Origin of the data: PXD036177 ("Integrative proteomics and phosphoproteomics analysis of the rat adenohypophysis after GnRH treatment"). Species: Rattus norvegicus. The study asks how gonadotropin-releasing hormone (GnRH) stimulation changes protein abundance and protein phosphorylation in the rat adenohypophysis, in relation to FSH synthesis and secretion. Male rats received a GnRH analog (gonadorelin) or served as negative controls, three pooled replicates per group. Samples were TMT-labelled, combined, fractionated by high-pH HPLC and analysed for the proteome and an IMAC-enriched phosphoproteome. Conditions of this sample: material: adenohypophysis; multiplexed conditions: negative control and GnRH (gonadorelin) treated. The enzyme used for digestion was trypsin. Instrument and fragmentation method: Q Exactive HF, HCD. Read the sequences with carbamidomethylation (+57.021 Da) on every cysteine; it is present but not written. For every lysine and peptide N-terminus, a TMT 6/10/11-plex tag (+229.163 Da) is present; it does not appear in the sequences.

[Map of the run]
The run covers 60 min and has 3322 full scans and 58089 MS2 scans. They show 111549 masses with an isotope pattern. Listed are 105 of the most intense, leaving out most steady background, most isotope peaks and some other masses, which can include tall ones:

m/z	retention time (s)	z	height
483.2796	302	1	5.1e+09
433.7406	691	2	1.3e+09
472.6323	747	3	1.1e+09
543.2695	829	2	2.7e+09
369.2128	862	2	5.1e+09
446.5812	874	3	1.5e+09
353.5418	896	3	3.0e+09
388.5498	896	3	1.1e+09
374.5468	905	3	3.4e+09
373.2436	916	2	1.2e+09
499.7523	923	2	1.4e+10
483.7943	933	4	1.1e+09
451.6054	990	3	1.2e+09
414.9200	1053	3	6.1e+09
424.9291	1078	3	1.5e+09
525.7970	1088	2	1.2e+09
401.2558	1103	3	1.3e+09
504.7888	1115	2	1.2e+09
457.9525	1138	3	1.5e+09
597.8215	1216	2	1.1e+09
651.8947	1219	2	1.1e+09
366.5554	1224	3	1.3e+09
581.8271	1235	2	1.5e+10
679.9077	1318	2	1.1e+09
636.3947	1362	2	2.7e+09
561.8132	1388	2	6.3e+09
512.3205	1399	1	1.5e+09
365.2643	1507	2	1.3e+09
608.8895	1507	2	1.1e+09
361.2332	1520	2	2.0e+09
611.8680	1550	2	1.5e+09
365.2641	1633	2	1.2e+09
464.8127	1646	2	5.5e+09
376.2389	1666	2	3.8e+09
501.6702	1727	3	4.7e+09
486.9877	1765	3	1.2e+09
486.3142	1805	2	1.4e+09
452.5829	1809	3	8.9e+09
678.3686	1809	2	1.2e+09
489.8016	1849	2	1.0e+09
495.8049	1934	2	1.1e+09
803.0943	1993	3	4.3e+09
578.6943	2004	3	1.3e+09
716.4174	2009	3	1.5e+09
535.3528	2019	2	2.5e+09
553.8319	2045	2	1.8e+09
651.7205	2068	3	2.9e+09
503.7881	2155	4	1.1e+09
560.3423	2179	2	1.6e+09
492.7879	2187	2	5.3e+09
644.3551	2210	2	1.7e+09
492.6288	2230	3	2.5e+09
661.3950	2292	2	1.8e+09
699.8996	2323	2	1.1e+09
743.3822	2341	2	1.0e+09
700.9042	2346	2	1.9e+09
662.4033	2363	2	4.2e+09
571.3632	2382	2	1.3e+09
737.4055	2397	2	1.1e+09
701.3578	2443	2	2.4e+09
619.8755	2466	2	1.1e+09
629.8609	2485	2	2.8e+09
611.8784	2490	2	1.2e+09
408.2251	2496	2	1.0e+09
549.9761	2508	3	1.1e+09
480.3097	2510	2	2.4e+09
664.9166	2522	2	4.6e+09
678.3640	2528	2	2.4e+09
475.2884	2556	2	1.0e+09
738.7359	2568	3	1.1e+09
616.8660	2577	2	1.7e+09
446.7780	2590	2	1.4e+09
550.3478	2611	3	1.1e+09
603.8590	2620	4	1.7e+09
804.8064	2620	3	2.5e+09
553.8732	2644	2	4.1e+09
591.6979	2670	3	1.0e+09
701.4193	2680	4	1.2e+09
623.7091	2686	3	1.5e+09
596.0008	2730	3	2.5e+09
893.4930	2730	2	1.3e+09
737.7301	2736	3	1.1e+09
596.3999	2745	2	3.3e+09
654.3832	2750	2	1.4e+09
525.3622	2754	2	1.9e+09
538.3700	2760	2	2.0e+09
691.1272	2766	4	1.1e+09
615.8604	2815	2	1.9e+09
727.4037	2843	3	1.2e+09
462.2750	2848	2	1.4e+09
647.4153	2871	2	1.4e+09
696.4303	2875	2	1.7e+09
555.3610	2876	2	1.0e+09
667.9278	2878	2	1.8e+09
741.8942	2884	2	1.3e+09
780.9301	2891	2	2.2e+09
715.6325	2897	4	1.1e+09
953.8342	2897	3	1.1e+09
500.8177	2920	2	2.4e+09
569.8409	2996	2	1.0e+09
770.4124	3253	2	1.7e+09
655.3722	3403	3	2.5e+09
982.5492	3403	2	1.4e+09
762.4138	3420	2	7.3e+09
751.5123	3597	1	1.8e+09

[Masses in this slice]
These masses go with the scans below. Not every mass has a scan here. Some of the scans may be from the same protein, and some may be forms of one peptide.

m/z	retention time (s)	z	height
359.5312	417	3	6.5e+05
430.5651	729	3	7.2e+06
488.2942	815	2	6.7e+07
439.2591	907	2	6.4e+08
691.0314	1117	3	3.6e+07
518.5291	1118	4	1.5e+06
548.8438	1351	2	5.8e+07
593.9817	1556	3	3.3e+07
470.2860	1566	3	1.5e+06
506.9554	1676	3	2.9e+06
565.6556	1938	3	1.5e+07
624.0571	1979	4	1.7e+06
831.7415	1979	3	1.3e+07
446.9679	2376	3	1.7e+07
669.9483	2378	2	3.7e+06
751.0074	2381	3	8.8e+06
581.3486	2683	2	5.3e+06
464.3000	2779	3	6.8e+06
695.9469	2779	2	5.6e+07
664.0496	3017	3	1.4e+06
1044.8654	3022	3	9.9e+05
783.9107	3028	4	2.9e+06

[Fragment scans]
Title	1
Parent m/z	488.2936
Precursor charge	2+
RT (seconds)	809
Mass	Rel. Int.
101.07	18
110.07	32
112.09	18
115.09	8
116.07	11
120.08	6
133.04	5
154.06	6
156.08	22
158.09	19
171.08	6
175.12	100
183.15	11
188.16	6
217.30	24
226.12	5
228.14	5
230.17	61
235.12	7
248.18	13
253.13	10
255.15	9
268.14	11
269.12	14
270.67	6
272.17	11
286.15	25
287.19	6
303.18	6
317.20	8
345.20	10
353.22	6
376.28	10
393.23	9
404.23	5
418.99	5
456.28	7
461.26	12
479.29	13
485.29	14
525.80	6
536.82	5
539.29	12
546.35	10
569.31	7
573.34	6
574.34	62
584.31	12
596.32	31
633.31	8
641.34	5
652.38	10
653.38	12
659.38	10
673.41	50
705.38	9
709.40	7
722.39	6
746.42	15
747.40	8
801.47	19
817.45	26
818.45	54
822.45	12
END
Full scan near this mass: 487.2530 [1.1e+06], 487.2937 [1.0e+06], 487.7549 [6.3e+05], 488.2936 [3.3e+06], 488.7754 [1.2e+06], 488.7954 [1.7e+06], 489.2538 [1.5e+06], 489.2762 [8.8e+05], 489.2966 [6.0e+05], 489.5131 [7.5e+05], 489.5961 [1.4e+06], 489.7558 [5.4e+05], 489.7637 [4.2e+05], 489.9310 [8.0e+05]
Best hit: SSGLVQR - almost certain
Peak labels: 175.12 = y1; 303.18 = y2; 659.38 = y6; 317.20 = b1; 404.23 = b2; 461.26 = b3; 574.34 = b4; 673.41 = b5; 801.47 = b6; 158.09 = y1-NH3; 286.15 = y2-NH3; 546.35 = a4; 479.29 = p-H2O++; 101.07 = Q immonium; 112.09 = R-NH3 immonium; 230.17 = whole tag

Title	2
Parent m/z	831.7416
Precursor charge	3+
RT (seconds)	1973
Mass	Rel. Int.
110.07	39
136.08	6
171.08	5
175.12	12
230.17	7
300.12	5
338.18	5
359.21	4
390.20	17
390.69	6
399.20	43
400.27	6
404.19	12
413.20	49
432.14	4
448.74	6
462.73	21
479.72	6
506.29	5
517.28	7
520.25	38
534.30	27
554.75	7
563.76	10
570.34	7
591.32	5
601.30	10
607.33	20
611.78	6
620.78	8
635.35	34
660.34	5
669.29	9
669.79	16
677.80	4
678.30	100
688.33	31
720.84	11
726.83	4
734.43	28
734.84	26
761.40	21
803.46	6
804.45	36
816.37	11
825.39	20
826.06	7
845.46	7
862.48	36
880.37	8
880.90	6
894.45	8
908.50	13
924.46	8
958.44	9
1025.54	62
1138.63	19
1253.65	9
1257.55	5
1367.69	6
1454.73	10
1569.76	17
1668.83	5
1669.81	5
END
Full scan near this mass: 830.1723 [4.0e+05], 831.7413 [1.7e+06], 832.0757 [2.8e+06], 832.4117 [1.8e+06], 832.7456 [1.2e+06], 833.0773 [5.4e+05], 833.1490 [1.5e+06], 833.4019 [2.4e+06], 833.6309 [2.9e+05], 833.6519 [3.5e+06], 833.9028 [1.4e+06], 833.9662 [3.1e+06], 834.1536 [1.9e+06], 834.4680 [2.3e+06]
Best hit: CPNSHVDSNDIYQVTPVYR - almost certain
Peak labels: 175.12 = y1; 338.18 = y2; 534.30 = y4; 635.35 = y5; 734.43 = y6; 862.48 = y7; 1025.54 = y8; 1138.63 = y9; 1253.65 = y10; 1367.69 = y11; 1454.73 = y12; 1569.76 = y13; 1668.83 = y14; 390.20 = b1; 601.30 = b3; 688.33 = b4; 825.39 = b5; 413.20 = b5++; 924.46 = b6; 462.73 = b6++; 520.25 = b7++; 563.76 = b8++; 620.78 = b9++; 678.30 = b10++; 734.84 = b11++; 816.37 = b12++; 517.28 = y4-NH3; 845.46 = y7-NH3; 894.45 = y15-H2O++; 404.19 = b5-H2O++; 554.75 = b8-H2O++; 611.78 = b9-H2O++; 669.29 = b10-H2O++; 669.79 = b10-NH3++; 826.06 = p-NH3+++; 432.14 = int(DSND); 110.07 = H immonium; 136.08 = Y immonium; 230.17 = whole tag

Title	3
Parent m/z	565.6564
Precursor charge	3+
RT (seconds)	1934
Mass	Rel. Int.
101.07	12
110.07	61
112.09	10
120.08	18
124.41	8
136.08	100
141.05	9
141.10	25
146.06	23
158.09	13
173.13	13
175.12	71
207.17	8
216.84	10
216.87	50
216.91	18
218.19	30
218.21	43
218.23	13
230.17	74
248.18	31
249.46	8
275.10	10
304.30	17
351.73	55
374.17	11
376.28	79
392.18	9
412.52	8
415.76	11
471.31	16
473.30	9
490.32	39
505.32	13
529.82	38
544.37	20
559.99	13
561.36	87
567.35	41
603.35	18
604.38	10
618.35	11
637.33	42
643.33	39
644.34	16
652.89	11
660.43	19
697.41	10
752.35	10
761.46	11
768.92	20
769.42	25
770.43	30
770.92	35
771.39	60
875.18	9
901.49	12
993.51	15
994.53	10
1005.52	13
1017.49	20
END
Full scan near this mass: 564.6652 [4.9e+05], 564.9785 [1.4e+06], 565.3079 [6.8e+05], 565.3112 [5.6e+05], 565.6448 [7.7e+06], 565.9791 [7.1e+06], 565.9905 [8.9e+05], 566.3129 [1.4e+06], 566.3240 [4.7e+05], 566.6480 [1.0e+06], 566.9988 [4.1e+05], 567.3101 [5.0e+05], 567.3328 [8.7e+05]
Best hit: KDQLDFVSER - almost certain
Peak labels: 175.12 = y1; 637.33 = y5; 752.35 = y6; 993.51 = y8; 351.73 = b2++; 415.76 = b3++; 529.82 = b5++; 603.35 = b6++; 652.89 = b7++; 158.09 = y1-NH3; 374.17 = y3-NH3; 559.99 = p-NH3+++; 101.07 = Q immonium; 112.09 = R-NH3 immonium; 120.08 = F immonium; 230.17 = whole tag

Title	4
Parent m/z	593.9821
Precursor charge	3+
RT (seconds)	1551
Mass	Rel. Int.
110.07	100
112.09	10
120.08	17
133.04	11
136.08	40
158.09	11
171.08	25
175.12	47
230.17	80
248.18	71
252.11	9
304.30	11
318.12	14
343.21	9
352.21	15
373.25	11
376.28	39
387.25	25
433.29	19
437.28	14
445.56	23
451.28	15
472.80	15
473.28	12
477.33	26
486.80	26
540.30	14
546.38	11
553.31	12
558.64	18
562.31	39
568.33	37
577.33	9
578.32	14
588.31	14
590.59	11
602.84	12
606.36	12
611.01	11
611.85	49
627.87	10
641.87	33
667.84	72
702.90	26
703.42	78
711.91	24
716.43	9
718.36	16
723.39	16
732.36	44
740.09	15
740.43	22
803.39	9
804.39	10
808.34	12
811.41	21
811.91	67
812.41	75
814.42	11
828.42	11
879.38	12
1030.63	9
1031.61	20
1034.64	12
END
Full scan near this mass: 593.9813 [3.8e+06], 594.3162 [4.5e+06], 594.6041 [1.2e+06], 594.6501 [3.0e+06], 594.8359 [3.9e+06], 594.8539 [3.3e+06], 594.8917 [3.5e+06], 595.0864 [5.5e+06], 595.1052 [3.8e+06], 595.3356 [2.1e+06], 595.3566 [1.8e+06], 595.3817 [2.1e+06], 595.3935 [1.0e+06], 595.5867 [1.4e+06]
Best hit: KGEQAYFYCR - almost certain
Peak labels: 175.12 = y1; 808.34 = y5; 879.38 = y6; 387.25 = b3++; 451.28 = b4++; 486.80 = b5++; 568.33 = b6++; 641.87 = b7++; 723.39 = b8++; 158.09 = y1-NH3; 318.12 = y2-NH3; 588.31 = p-NH3+++; 112.09 = R-NH3 immonium; 120.08 = F immonium; 133.04 = C(cam) immonium; 136.08 = Y immonium; 230.17 = whole tag

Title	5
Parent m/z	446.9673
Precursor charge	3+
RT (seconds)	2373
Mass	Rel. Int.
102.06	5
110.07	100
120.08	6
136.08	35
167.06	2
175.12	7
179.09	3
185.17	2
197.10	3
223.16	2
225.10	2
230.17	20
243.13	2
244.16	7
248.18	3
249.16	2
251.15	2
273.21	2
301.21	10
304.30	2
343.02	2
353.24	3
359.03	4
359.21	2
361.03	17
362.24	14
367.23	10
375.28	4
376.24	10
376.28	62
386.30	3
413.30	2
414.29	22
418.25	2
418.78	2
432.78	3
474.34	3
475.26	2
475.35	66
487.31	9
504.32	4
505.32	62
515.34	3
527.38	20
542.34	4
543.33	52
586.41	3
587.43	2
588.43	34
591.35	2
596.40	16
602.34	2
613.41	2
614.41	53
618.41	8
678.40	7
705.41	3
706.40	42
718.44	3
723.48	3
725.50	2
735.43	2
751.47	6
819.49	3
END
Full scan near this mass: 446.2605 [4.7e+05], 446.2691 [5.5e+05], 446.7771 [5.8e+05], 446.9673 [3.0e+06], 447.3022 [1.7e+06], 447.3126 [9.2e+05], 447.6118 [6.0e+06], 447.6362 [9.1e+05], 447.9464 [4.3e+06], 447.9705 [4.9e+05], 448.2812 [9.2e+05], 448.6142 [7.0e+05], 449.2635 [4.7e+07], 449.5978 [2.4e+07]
Best hit: AILSHLVK - almost certain
Peak labels: 376.28 = y1; 475.35 = y2; 588.43 = y3; 725.50 = y4; 301.21 = b1; 414.29 = b2; 527.38 = b3; 614.41 = b4; 751.47 = b5; 376.24 = b5++; 432.78 = b6++; 596.40 = b4-H2O; 367.23 = b5-H2O++; 273.21 = a1; 386.30 = a2; 586.41 = a4; 723.48 = a5; 197.10 = int(SH-CO); 223.16 = int(HL-CO); 225.10 = int(SH); 251.15 = int(HL); 110.07 = H immonium; 230.17 = whole tag

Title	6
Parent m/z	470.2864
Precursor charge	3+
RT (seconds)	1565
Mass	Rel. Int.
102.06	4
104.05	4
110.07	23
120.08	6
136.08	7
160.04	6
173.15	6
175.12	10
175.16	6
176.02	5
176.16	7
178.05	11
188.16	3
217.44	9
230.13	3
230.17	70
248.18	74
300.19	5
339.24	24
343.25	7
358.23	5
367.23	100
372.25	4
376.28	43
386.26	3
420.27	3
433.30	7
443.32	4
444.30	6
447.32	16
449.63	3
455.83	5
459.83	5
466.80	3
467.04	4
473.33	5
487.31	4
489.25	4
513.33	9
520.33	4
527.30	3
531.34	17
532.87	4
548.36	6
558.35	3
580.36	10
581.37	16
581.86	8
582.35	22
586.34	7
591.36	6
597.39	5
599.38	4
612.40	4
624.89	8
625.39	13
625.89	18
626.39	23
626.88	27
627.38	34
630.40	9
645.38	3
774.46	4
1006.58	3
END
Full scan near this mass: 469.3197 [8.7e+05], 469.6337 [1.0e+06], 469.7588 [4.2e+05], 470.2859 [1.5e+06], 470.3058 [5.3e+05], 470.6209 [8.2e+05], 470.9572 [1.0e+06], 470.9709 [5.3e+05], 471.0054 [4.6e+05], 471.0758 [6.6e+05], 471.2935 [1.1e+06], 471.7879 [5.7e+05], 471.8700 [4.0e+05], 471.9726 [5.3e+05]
Best hit: TISVSGSTAK - highly likely
Peak labels: 376.28 = y1; 447.32 = y2; 548.36 = y3; 444.30 = b2; 531.34 = b3; 630.40 = b4; 774.46 = b6; 513.33 = b3-H2O; 612.40 = b4-H2O; 230.17 = whole tag

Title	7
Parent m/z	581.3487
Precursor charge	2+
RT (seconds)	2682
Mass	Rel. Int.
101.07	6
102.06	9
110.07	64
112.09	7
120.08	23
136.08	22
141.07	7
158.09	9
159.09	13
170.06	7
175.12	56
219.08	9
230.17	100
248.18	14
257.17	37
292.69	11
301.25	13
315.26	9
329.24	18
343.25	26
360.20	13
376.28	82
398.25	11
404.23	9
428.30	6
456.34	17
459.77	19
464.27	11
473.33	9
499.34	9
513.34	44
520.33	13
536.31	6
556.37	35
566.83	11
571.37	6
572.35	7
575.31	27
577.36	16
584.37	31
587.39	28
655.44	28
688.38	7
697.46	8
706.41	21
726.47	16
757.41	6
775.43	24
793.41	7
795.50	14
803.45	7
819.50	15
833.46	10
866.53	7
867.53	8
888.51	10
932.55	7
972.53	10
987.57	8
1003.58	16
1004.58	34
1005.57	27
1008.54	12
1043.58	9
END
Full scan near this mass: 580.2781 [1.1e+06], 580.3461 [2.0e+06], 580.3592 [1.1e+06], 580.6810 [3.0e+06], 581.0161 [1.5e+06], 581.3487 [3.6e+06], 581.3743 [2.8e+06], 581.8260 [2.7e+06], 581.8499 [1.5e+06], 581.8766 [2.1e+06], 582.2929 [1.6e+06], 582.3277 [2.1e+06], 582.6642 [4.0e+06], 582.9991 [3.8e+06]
Best hit: VMDLSIVR - almost certain
Peak labels: 175.12 = y1; 587.39 = y5; 833.46 = y7; 329.24 = b1; 575.31 = b3; 688.38 = b4; 775.43 = b5; 888.51 = b6; 987.57 = b7; 158.09 = y1-NH3; 757.41 = b5-H2O; 301.25 = a1; 572.35 = p-H2O++; 112.09 = R-NH3 immonium; 230.17 = whole tag

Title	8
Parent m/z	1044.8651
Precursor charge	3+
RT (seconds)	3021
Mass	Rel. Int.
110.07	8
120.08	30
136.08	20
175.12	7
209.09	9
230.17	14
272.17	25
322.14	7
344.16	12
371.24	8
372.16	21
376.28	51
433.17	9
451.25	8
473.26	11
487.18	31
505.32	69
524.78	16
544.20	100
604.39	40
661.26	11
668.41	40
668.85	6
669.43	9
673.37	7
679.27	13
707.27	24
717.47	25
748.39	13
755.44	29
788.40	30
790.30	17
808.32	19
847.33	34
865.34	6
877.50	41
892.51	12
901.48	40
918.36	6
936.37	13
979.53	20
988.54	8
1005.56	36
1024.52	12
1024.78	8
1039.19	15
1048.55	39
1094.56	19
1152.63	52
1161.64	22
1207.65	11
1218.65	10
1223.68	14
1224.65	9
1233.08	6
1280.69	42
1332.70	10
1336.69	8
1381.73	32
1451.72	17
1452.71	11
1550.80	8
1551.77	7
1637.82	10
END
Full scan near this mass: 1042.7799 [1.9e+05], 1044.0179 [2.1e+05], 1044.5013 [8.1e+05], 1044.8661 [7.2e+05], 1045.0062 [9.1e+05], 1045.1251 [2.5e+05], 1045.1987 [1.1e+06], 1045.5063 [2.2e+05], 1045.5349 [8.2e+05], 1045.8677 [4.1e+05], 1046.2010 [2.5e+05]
Best hit: QDSIDLFLGNYSVDELDSHSPLSVPR - almost certain
Peak labels: 175.12 = y1; 272.17 = y2; 371.24 = y3; 668.41 = y6; 755.44 = y7; 892.51 = y8; 979.53 = y9; 1094.56 = y10; 1207.65 = y11; 1336.69 = y12; 668.85 = y12++; 1451.72 = y13; 1550.80 = y14; 1637.82 = y15; 473.26 = b2; 673.37 = b4; 788.40 = b5; 901.48 = b6; 1048.55 = b7; 1161.64 = b8; 1218.65 = b9; 1332.70 = b10; 1233.08 = b20++; 1039.19 = p-NH3+++; 110.07 = H immonium; 120.08 = F immonium; 136.08 = Y immonium; 230.17 = whole tag

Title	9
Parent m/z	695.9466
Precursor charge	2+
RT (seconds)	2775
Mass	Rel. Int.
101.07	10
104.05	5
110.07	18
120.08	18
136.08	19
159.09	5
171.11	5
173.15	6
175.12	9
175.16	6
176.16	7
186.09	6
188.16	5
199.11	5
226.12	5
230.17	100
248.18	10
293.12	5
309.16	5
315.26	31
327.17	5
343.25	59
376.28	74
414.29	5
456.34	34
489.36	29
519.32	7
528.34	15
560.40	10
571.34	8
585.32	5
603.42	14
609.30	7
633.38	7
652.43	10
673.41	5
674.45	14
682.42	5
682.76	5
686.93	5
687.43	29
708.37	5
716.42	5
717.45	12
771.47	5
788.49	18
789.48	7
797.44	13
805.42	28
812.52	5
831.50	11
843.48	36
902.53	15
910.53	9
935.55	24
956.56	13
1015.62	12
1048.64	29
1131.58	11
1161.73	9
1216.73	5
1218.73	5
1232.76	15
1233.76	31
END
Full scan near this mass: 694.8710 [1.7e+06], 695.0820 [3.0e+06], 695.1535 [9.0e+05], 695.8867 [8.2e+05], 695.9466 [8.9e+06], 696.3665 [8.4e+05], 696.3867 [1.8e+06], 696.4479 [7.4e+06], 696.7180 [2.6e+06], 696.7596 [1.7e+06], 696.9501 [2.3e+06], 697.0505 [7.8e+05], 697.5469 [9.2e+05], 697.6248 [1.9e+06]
Best hit: ILFNNAIK - almost certain
Peak labels: 376.28 = y1; 489.36 = y2; 560.40 = y3; 674.45 = y4; 788.49 = y5; 935.55 = y6; 1048.64 = y7; 343.25 = b1; 456.34 = b2; 603.42 = b3; 717.45 = b4; 831.50 = b5; 902.53 = b6; 1015.62 = b7; 771.47 = y5-NH3; 315.26 = a1; 686.93 = p-H2O++; 687.43 = p-NH3++; 186.09 = int(NA); 120.08 = F immonium; 230.17 = whole tag

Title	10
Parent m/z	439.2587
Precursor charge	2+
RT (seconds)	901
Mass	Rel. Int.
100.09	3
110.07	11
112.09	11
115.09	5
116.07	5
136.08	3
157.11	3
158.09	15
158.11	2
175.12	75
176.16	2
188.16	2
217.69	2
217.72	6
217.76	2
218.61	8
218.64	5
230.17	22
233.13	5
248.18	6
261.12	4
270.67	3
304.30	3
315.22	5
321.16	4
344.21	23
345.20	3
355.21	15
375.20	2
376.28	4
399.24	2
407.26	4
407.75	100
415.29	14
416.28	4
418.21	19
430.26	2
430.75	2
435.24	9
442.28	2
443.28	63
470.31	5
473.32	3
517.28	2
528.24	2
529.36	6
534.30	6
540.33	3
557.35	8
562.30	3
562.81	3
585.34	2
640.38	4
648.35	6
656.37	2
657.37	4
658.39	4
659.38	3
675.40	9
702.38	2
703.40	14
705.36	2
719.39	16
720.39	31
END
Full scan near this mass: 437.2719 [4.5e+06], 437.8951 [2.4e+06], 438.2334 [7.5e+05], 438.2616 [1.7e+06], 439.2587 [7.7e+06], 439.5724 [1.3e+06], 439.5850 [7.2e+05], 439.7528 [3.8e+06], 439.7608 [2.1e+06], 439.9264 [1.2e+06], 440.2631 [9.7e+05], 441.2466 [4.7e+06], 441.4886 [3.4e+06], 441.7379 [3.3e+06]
Best hit: no confident match

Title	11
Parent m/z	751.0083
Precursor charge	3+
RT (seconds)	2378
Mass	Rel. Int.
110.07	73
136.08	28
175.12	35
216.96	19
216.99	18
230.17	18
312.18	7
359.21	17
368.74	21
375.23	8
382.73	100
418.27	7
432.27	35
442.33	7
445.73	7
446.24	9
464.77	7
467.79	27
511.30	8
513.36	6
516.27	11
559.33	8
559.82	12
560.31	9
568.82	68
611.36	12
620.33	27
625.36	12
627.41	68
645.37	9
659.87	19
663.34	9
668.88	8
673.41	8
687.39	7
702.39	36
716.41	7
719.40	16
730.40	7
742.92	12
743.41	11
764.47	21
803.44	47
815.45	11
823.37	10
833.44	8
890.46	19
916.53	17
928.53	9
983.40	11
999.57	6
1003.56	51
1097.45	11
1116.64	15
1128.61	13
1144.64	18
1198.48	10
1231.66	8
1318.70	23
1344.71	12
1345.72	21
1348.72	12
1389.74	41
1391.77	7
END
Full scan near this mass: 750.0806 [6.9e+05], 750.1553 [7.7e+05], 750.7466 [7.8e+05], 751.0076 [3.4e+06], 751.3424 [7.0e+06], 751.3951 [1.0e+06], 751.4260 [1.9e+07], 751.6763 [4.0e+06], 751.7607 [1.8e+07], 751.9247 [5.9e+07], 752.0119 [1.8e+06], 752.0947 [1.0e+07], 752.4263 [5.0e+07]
Best hit: FENVNGYTNCCFGFHR - almost certain
Peak labels: 175.12 = y1; 312.18 = y2; 516.27 = y4; 663.34 = y5; 823.37 = y6; 983.40 = y7; 1097.45 = y8; 1198.48 = y9; 620.33 = b3; 719.40 = b4; 833.44 = b5; 890.46 = b6; 110.07 = H immonium; 136.08 = Y immonium; 230.17 = whole tag
Probable co-eluting peptide: LVANHVASDISLTGGSVVQR, charge 3, m/z 751.43; its peaks: 442.33 = b2; 513.36 = b3; 627.41 = b4; 645.37 = y6; 702.39 = y7; 764.47 = b5; 803.44 = y8; 916.53 = y9; 1003.56 = y10; 1116.64 = y11; 1231.66 = y12; 1318.70 = y13; 1389.74 = y14

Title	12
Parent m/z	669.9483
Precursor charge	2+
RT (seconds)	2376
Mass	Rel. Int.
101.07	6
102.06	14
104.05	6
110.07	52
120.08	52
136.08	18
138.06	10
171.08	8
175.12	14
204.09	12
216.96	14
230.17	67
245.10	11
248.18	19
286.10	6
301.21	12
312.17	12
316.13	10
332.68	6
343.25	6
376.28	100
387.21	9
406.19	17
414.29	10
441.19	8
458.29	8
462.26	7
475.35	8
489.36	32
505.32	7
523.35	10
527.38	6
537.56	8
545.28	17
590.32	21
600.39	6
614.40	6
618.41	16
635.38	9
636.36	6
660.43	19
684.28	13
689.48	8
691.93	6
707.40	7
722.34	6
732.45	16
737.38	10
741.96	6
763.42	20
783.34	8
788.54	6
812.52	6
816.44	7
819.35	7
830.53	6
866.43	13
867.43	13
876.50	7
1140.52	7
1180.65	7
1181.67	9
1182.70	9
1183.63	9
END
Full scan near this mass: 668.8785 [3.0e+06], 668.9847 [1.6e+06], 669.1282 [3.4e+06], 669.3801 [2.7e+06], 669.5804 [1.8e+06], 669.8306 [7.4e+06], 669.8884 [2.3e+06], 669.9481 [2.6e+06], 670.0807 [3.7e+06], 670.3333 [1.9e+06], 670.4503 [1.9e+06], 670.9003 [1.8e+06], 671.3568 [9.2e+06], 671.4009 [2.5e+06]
Same neutral mass as scan 5, in a different charge state and at about the same time. Shared peaks include that scan's b1, b2, b3, y1 and y2.
Best hit: AILSHLVK - almost certain
Peak labels: 376.28 = y1; 475.35 = y2; 812.52 = y5; 301.21 = b1; 414.29 = b2; 527.38 = b3; 110.07 = H immonium; 230.17 = whole tag

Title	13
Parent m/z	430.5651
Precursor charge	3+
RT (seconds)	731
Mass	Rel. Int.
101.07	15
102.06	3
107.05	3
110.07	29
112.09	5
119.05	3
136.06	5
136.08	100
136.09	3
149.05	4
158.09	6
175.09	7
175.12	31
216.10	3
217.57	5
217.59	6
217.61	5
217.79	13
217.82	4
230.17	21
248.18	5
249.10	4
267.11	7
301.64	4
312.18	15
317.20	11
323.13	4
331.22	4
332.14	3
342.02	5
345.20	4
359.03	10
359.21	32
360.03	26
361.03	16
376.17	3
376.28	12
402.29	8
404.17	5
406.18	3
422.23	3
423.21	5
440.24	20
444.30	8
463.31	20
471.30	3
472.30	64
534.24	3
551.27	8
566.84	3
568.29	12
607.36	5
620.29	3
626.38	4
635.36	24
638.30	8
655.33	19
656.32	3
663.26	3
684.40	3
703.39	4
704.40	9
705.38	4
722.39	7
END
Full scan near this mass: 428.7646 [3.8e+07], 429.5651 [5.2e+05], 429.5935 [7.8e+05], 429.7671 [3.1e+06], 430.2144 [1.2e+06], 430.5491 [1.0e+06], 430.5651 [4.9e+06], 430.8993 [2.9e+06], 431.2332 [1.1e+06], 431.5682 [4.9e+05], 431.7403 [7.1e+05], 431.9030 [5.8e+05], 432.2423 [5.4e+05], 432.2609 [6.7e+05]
Best hit: ELYSQQHR - almost certain
Peak labels: 175.12 = y1; 312.18 = y2; 440.24 = y3; 568.29 = y4; 655.33 = y5; 359.21 = b1; 472.30 = b2; 635.36 = b3; 722.39 = b4; 158.09 = y1-NH3; 422.23 = y3-H2O; 423.21 = y3-NH3; 551.27 = y4-NH3; 638.30 = y5-NH3; 331.22 = a1; 444.30 = a2; 607.36 = a3; 216.10 = int(SQ); 101.07 = Q immonium; 102.06 = E immonium; 110.07 = H immonium; 112.09 = R-NH3 immonium; 136.08 = Y immonium; 230.17 = whole tag

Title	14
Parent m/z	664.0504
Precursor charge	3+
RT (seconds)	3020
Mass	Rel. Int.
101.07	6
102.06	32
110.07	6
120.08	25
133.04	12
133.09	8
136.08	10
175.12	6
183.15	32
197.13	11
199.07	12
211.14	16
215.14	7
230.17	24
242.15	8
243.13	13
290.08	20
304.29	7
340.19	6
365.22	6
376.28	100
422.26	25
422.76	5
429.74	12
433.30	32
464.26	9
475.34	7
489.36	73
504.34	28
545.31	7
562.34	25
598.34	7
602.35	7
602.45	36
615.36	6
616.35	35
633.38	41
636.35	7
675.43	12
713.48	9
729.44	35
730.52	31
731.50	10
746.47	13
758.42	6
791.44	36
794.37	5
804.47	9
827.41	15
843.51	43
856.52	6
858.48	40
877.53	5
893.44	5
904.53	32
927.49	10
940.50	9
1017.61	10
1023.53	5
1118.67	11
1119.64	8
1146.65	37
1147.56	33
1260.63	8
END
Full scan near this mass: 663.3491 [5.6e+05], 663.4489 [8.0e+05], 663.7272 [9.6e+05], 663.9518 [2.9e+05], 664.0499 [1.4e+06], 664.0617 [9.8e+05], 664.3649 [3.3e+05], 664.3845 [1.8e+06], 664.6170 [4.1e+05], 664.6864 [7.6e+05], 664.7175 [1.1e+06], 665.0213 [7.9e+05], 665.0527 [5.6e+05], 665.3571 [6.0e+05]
Best hit: EVSALECEIQLLK - almost certain
Peak labels: 376.28 = y1; 489.36 = y2; 602.45 = y3; 545.31 = b3; 616.35 = b4; 729.44 = b5; 858.48 = b6; 1147.56 = b8; 1260.63 = b9; 713.48 = y4-NH3; 758.42 = y11-NH3++; 598.34 = b4-H2O; 101.07 = Q immonium; 102.06 = E immonium; 133.04 = C(cam) immonium; 230.17 = whole tag

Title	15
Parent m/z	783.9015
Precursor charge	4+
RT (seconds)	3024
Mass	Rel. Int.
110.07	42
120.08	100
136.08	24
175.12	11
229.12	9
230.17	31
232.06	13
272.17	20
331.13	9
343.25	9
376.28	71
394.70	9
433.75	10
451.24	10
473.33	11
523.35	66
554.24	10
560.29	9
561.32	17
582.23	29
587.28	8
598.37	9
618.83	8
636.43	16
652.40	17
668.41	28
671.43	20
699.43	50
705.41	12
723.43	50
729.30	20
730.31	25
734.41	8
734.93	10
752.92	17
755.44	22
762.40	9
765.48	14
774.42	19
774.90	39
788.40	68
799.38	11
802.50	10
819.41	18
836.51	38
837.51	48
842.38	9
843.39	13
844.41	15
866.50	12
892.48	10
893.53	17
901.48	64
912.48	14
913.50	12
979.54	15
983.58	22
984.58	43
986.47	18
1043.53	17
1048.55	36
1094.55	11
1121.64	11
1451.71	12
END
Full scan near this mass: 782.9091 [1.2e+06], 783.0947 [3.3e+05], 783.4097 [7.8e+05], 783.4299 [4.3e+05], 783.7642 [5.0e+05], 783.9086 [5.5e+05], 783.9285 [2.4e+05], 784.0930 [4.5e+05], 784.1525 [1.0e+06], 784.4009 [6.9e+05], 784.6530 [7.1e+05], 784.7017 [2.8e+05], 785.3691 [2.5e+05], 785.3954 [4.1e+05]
The same neutral mass as scan 8, in a different charge state and at about the same time. Shared peaks include scan 8's b7, y1, y2, y6, y7, y9, y10 and y13.
Best hit: QDSIDLFLGNYSVDELDSHSPLSVPR - almost certain
Peak labels: 175.12 = y1; 272.17 = y2; 668.41 = y6; 755.44 = y7; 979.54 = y9; 1094.55 = y10; 1451.71 = y13; 819.41 = y15++; 986.47 = y18++; 560.29 = b3; 788.40 = b5; 901.48 = b6; 1048.55 = b7; 110.07 = H immonium; 120.08 = F immonium; 136.08 = Y immonium; 230.17 = whole tag

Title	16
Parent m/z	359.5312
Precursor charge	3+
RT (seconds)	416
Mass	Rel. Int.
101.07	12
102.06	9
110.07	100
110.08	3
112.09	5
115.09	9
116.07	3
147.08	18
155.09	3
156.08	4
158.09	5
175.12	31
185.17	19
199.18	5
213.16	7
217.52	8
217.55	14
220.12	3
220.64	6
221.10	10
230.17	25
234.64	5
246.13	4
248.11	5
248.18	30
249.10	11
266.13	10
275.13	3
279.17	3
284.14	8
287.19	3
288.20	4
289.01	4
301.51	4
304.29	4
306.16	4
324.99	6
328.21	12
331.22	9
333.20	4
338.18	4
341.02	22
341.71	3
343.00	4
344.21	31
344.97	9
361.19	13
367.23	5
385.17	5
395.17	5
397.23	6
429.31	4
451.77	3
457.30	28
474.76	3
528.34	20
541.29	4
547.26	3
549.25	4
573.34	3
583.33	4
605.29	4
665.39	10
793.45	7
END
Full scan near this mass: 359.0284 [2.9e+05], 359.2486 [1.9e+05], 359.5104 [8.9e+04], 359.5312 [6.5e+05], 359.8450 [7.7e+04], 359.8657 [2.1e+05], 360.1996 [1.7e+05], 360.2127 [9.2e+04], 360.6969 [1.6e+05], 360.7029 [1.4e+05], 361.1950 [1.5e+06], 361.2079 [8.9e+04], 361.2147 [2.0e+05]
Best hit: NLAHQHQ - almost certain
Peak labels: 147.08 = y1; 284.14 = y2; 549.25 = y4; 275.13 = y4++; 344.21 = b1; 457.30 = b2; 528.34 = b3; 665.39 = b4; 333.20 = b4++; 793.45 = b5; 397.23 = b5++; 266.13 = y2-H2O; 395.17 = y3-NH3; 429.31 = a2; 101.07 = Q immonium; 110.07 = H immonium; 230.17 = whole tag

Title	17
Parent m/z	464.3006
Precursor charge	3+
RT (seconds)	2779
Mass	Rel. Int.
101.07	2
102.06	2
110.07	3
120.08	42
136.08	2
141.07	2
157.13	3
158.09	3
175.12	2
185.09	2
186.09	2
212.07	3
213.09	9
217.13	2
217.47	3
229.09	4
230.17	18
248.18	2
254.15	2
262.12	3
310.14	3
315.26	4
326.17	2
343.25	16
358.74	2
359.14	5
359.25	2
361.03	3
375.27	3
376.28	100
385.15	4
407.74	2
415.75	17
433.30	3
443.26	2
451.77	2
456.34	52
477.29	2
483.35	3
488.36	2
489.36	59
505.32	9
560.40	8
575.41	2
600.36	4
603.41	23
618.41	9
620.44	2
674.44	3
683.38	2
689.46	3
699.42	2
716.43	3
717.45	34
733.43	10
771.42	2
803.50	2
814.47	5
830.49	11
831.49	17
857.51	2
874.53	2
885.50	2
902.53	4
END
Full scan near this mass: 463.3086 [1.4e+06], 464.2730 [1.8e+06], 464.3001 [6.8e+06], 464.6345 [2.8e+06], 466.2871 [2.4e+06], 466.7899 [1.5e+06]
The same neutral mass as scan 9, in a different charge state and at about the same time. Recurring here: scan 9's b3, b4, b5, b6, y1, y2, y3 and y4.
Best hit: ILFNNAIK - almost certain
Peak labels: 376.28 = y1; 489.36 = y2; 560.40 = y3; 674.44 = y4; 343.25 = b1; 456.34 = b2; 603.41 = b3; 717.45 = b4; 831.49 = b5; 902.53 = b6; 359.25 = y1-NH3; 814.47 = b5-NH3; 885.50 = b6-NH3; 315.26 = a1; 689.46 = a4; 803.50 = a5; 874.53 = a6; 158.09 = int(NA-CO); 186.09 = int(NA); 229.09 = int(NN); 262.12 = int(FN); 120.08 = F immonium; 230.17 = whole tag

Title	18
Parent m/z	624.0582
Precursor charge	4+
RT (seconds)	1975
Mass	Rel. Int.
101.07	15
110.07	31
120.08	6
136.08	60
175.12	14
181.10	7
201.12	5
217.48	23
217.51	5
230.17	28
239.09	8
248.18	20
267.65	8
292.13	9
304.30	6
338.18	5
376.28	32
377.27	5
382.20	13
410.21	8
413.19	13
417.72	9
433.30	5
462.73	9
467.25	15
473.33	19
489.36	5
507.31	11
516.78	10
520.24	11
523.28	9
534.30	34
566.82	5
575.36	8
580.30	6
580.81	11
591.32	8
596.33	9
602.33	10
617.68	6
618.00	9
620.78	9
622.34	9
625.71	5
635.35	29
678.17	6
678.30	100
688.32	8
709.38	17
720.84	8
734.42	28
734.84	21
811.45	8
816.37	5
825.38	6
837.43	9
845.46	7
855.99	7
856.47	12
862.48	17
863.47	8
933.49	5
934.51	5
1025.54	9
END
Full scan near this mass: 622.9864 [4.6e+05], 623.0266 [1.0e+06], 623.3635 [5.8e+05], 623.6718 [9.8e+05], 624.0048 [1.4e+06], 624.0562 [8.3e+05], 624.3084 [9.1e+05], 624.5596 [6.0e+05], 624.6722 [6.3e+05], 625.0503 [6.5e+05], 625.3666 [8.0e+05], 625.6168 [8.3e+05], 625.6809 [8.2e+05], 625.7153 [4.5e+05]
Same neutral mass as scan 2, in a different charge state and at about the same time. Shared peaks include scan 2's b12++, y1, y2, y4, y5, y6, y7 and y8.
Best hit: CPNSHVDSNDIYQVTPVYR - almost certain
Peak labels: 175.12 = y1; 338.18 = y2; 534.30 = y4; 267.65 = y4++; 635.35 = y5; 734.42 = y6; 862.48 = y7; 1025.54 = y8; 688.32 = b4; 825.38 = b5; 413.19 = b5++; 462.73 = b6++; 520.24 = b7++; 620.78 = b9++; 678.30 = b10++; 734.84 = b11++; 816.37 = b12++; 845.46 = y7-NH3; 201.12 = int(VT); 292.13 = int(YQ); 101.07 = Q immonium; 110.07 = H immonium; 136.08 = Y immonium; 230.17 = whole tag

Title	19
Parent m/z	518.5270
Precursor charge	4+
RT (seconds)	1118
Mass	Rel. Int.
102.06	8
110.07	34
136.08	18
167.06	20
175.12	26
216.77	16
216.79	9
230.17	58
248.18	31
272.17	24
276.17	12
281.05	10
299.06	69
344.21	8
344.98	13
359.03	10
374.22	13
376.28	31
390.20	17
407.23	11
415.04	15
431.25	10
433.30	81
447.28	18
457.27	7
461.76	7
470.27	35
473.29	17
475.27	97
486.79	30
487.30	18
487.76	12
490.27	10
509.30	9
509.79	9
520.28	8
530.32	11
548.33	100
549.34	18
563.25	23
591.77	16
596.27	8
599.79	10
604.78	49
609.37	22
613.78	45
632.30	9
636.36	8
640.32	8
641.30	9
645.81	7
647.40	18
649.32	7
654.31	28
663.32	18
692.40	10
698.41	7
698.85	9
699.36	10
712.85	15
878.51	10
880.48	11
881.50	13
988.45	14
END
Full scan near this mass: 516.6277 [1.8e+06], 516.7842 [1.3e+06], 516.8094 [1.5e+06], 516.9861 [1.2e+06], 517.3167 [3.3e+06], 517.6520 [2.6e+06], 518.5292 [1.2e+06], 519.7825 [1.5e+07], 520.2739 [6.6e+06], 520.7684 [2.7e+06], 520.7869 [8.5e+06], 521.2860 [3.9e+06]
Best hit: CQGGNNAGHTVVVDGK - almost certain
Peak labels: 376.28 = y1; 433.30 = y2; 548.33 = y3; 647.40 = y4; 390.20 = b1; 632.30 = b4; 988.45 = b8; 563.25 = b9++; 613.78 = b10++; 663.32 = b11++; 712.85 = b12++; 530.32 = y3-H2O; 604.78 = b10-H2O++; 654.31 = b11-H2O++; 490.27 = a2; 110.07 = H immonium; 230.17 = whole tag

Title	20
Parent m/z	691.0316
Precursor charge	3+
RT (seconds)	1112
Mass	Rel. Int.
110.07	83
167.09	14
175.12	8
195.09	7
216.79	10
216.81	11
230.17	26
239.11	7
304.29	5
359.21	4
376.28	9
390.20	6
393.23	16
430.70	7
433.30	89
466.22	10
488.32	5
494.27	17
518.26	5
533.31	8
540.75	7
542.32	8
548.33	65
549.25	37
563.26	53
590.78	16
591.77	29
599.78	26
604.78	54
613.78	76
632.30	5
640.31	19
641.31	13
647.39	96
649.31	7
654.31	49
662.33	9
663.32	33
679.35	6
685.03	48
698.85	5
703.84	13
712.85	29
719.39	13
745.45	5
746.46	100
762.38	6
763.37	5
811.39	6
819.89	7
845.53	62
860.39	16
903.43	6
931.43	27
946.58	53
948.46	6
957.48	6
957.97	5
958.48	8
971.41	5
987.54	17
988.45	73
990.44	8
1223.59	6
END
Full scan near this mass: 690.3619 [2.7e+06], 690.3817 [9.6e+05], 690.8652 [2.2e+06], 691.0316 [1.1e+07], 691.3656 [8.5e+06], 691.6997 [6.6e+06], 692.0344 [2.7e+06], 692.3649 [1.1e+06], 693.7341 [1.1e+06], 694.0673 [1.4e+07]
The same neutral mass as scan 19, in a different charge state and at about the same time. Shared peaks include scan 19's b9++, b10++, b11++, b12++, y1, y2, y3 and y4.
Best hit: CQGGNNAGHTVVVDGK - almost certain
Peak labels: 376.28 = y1; 433.30 = y2; 548.33 = y3; 647.39 = y4; 746.46 = y5; 845.53 = y6; 946.58 = y7; 542.32 = y8++; 390.20 = b1; 518.26 = b2; 632.30 = b4; 860.39 = b6; 931.43 = b7; 988.45 = b8; 563.26 = b9++; 613.78 = b10++; 663.32 = b11++; 712.85 = b12++; 762.38 = b13++; 819.89 = b14++; 533.31 = y8-H2O++; 971.41 = b8-NH3; 604.78 = b10-H2O++; 654.31 = b11-H2O++; 703.84 = b12-H2O++; 811.39 = b14-NH3++; 903.43 = a7; 685.03 = p-H2O+++; 167.09 = int(GH-CO); 195.09 = int(GH); 239.11 = int(HT); 110.07 = H immonium; 230.17 = whole tag

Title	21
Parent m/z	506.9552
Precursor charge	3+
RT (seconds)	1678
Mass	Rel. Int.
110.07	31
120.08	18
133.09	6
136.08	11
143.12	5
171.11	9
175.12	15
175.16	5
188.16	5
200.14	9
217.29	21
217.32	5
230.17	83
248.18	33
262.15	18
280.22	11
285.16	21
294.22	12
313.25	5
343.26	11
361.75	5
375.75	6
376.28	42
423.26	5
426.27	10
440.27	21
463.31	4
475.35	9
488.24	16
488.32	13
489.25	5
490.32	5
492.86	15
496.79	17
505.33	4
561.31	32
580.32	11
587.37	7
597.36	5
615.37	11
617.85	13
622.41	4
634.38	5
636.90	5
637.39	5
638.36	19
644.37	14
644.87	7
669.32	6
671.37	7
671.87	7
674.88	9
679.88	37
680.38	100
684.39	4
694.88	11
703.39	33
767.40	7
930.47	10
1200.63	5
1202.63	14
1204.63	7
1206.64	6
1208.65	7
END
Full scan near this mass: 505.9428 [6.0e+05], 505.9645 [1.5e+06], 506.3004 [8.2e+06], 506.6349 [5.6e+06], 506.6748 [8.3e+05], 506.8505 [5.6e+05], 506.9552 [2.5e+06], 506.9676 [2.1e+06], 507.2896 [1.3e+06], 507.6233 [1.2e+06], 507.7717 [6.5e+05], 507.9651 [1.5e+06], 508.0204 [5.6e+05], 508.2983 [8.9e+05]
Best hit: none found

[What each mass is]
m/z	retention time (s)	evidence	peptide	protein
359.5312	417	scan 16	NLAHQHQ	Adss1
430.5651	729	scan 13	ELYSQQHR	Ncoa1
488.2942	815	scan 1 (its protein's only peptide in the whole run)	SSGLVQR	Golph3 (rests on one peptide)
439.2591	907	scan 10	unassigned	-
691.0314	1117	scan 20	CQGGNNAGHTVVVDGK	Adss1
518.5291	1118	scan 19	CQGGNNAGHTVVVDGK	Adss1
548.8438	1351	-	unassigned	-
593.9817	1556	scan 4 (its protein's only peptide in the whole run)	KGEQAYFYCR	Defb24 (rests on one peptide)
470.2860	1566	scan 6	TISVSGSTAK	Dmxl2
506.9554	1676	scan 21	unassigned	-
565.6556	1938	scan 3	KDQLDFVSER	Dmxl2
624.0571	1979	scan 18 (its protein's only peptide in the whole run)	CPNSHVDSNDIYQVTPVYR	Tinagl1 (rests on one peptide)
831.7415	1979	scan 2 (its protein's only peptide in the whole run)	CPNSHVDSNDIYQVTPVYR	Tinagl1 (rests on one peptide)
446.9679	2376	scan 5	AILSHLVK	Dmxl2
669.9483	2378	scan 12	AILSHLVK	Dmxl2
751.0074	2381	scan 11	FENVNGYTNCCFGFHR	Asns
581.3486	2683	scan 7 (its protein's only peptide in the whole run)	VMDLSIVR	Nfkb2 (rests on one peptide)
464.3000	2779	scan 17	ILFNNAIK	Asns
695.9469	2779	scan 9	ILFNNAIK	Asns
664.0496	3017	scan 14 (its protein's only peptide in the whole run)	EVSALECEIQLLK	Map3k3 (rests on one peptide)
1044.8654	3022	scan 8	QDSIDLFLGNYSVDELDSHSPLSVPR	Sacm1l
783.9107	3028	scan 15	QDSIDLFLGNYSVDELDSHSPLSVPR	Sacm1l

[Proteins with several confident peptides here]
- Scans 3, 5, 6 and 12: 3 peptides of Dmx-like 2 (Dmxl2, F1M3W5). These scans cover residues 1367-1374, 1399-1408 and 1922-1931 of its 3056 residues.
- Scans 9, 11 and 17: 2 peptides of Asparagine synthetase [glutamine-hydrolyzing] (Asns, P49088). These scans cover residues 34-49 and 237-244 of its 561 residues.
- Scans 16, 19 and 20: 2 peptides of Adenylosuccinate synthetase (Adss1, A0A8I6G9X7). These scans cover residues 63-78 and 177-183 of its 460 residues.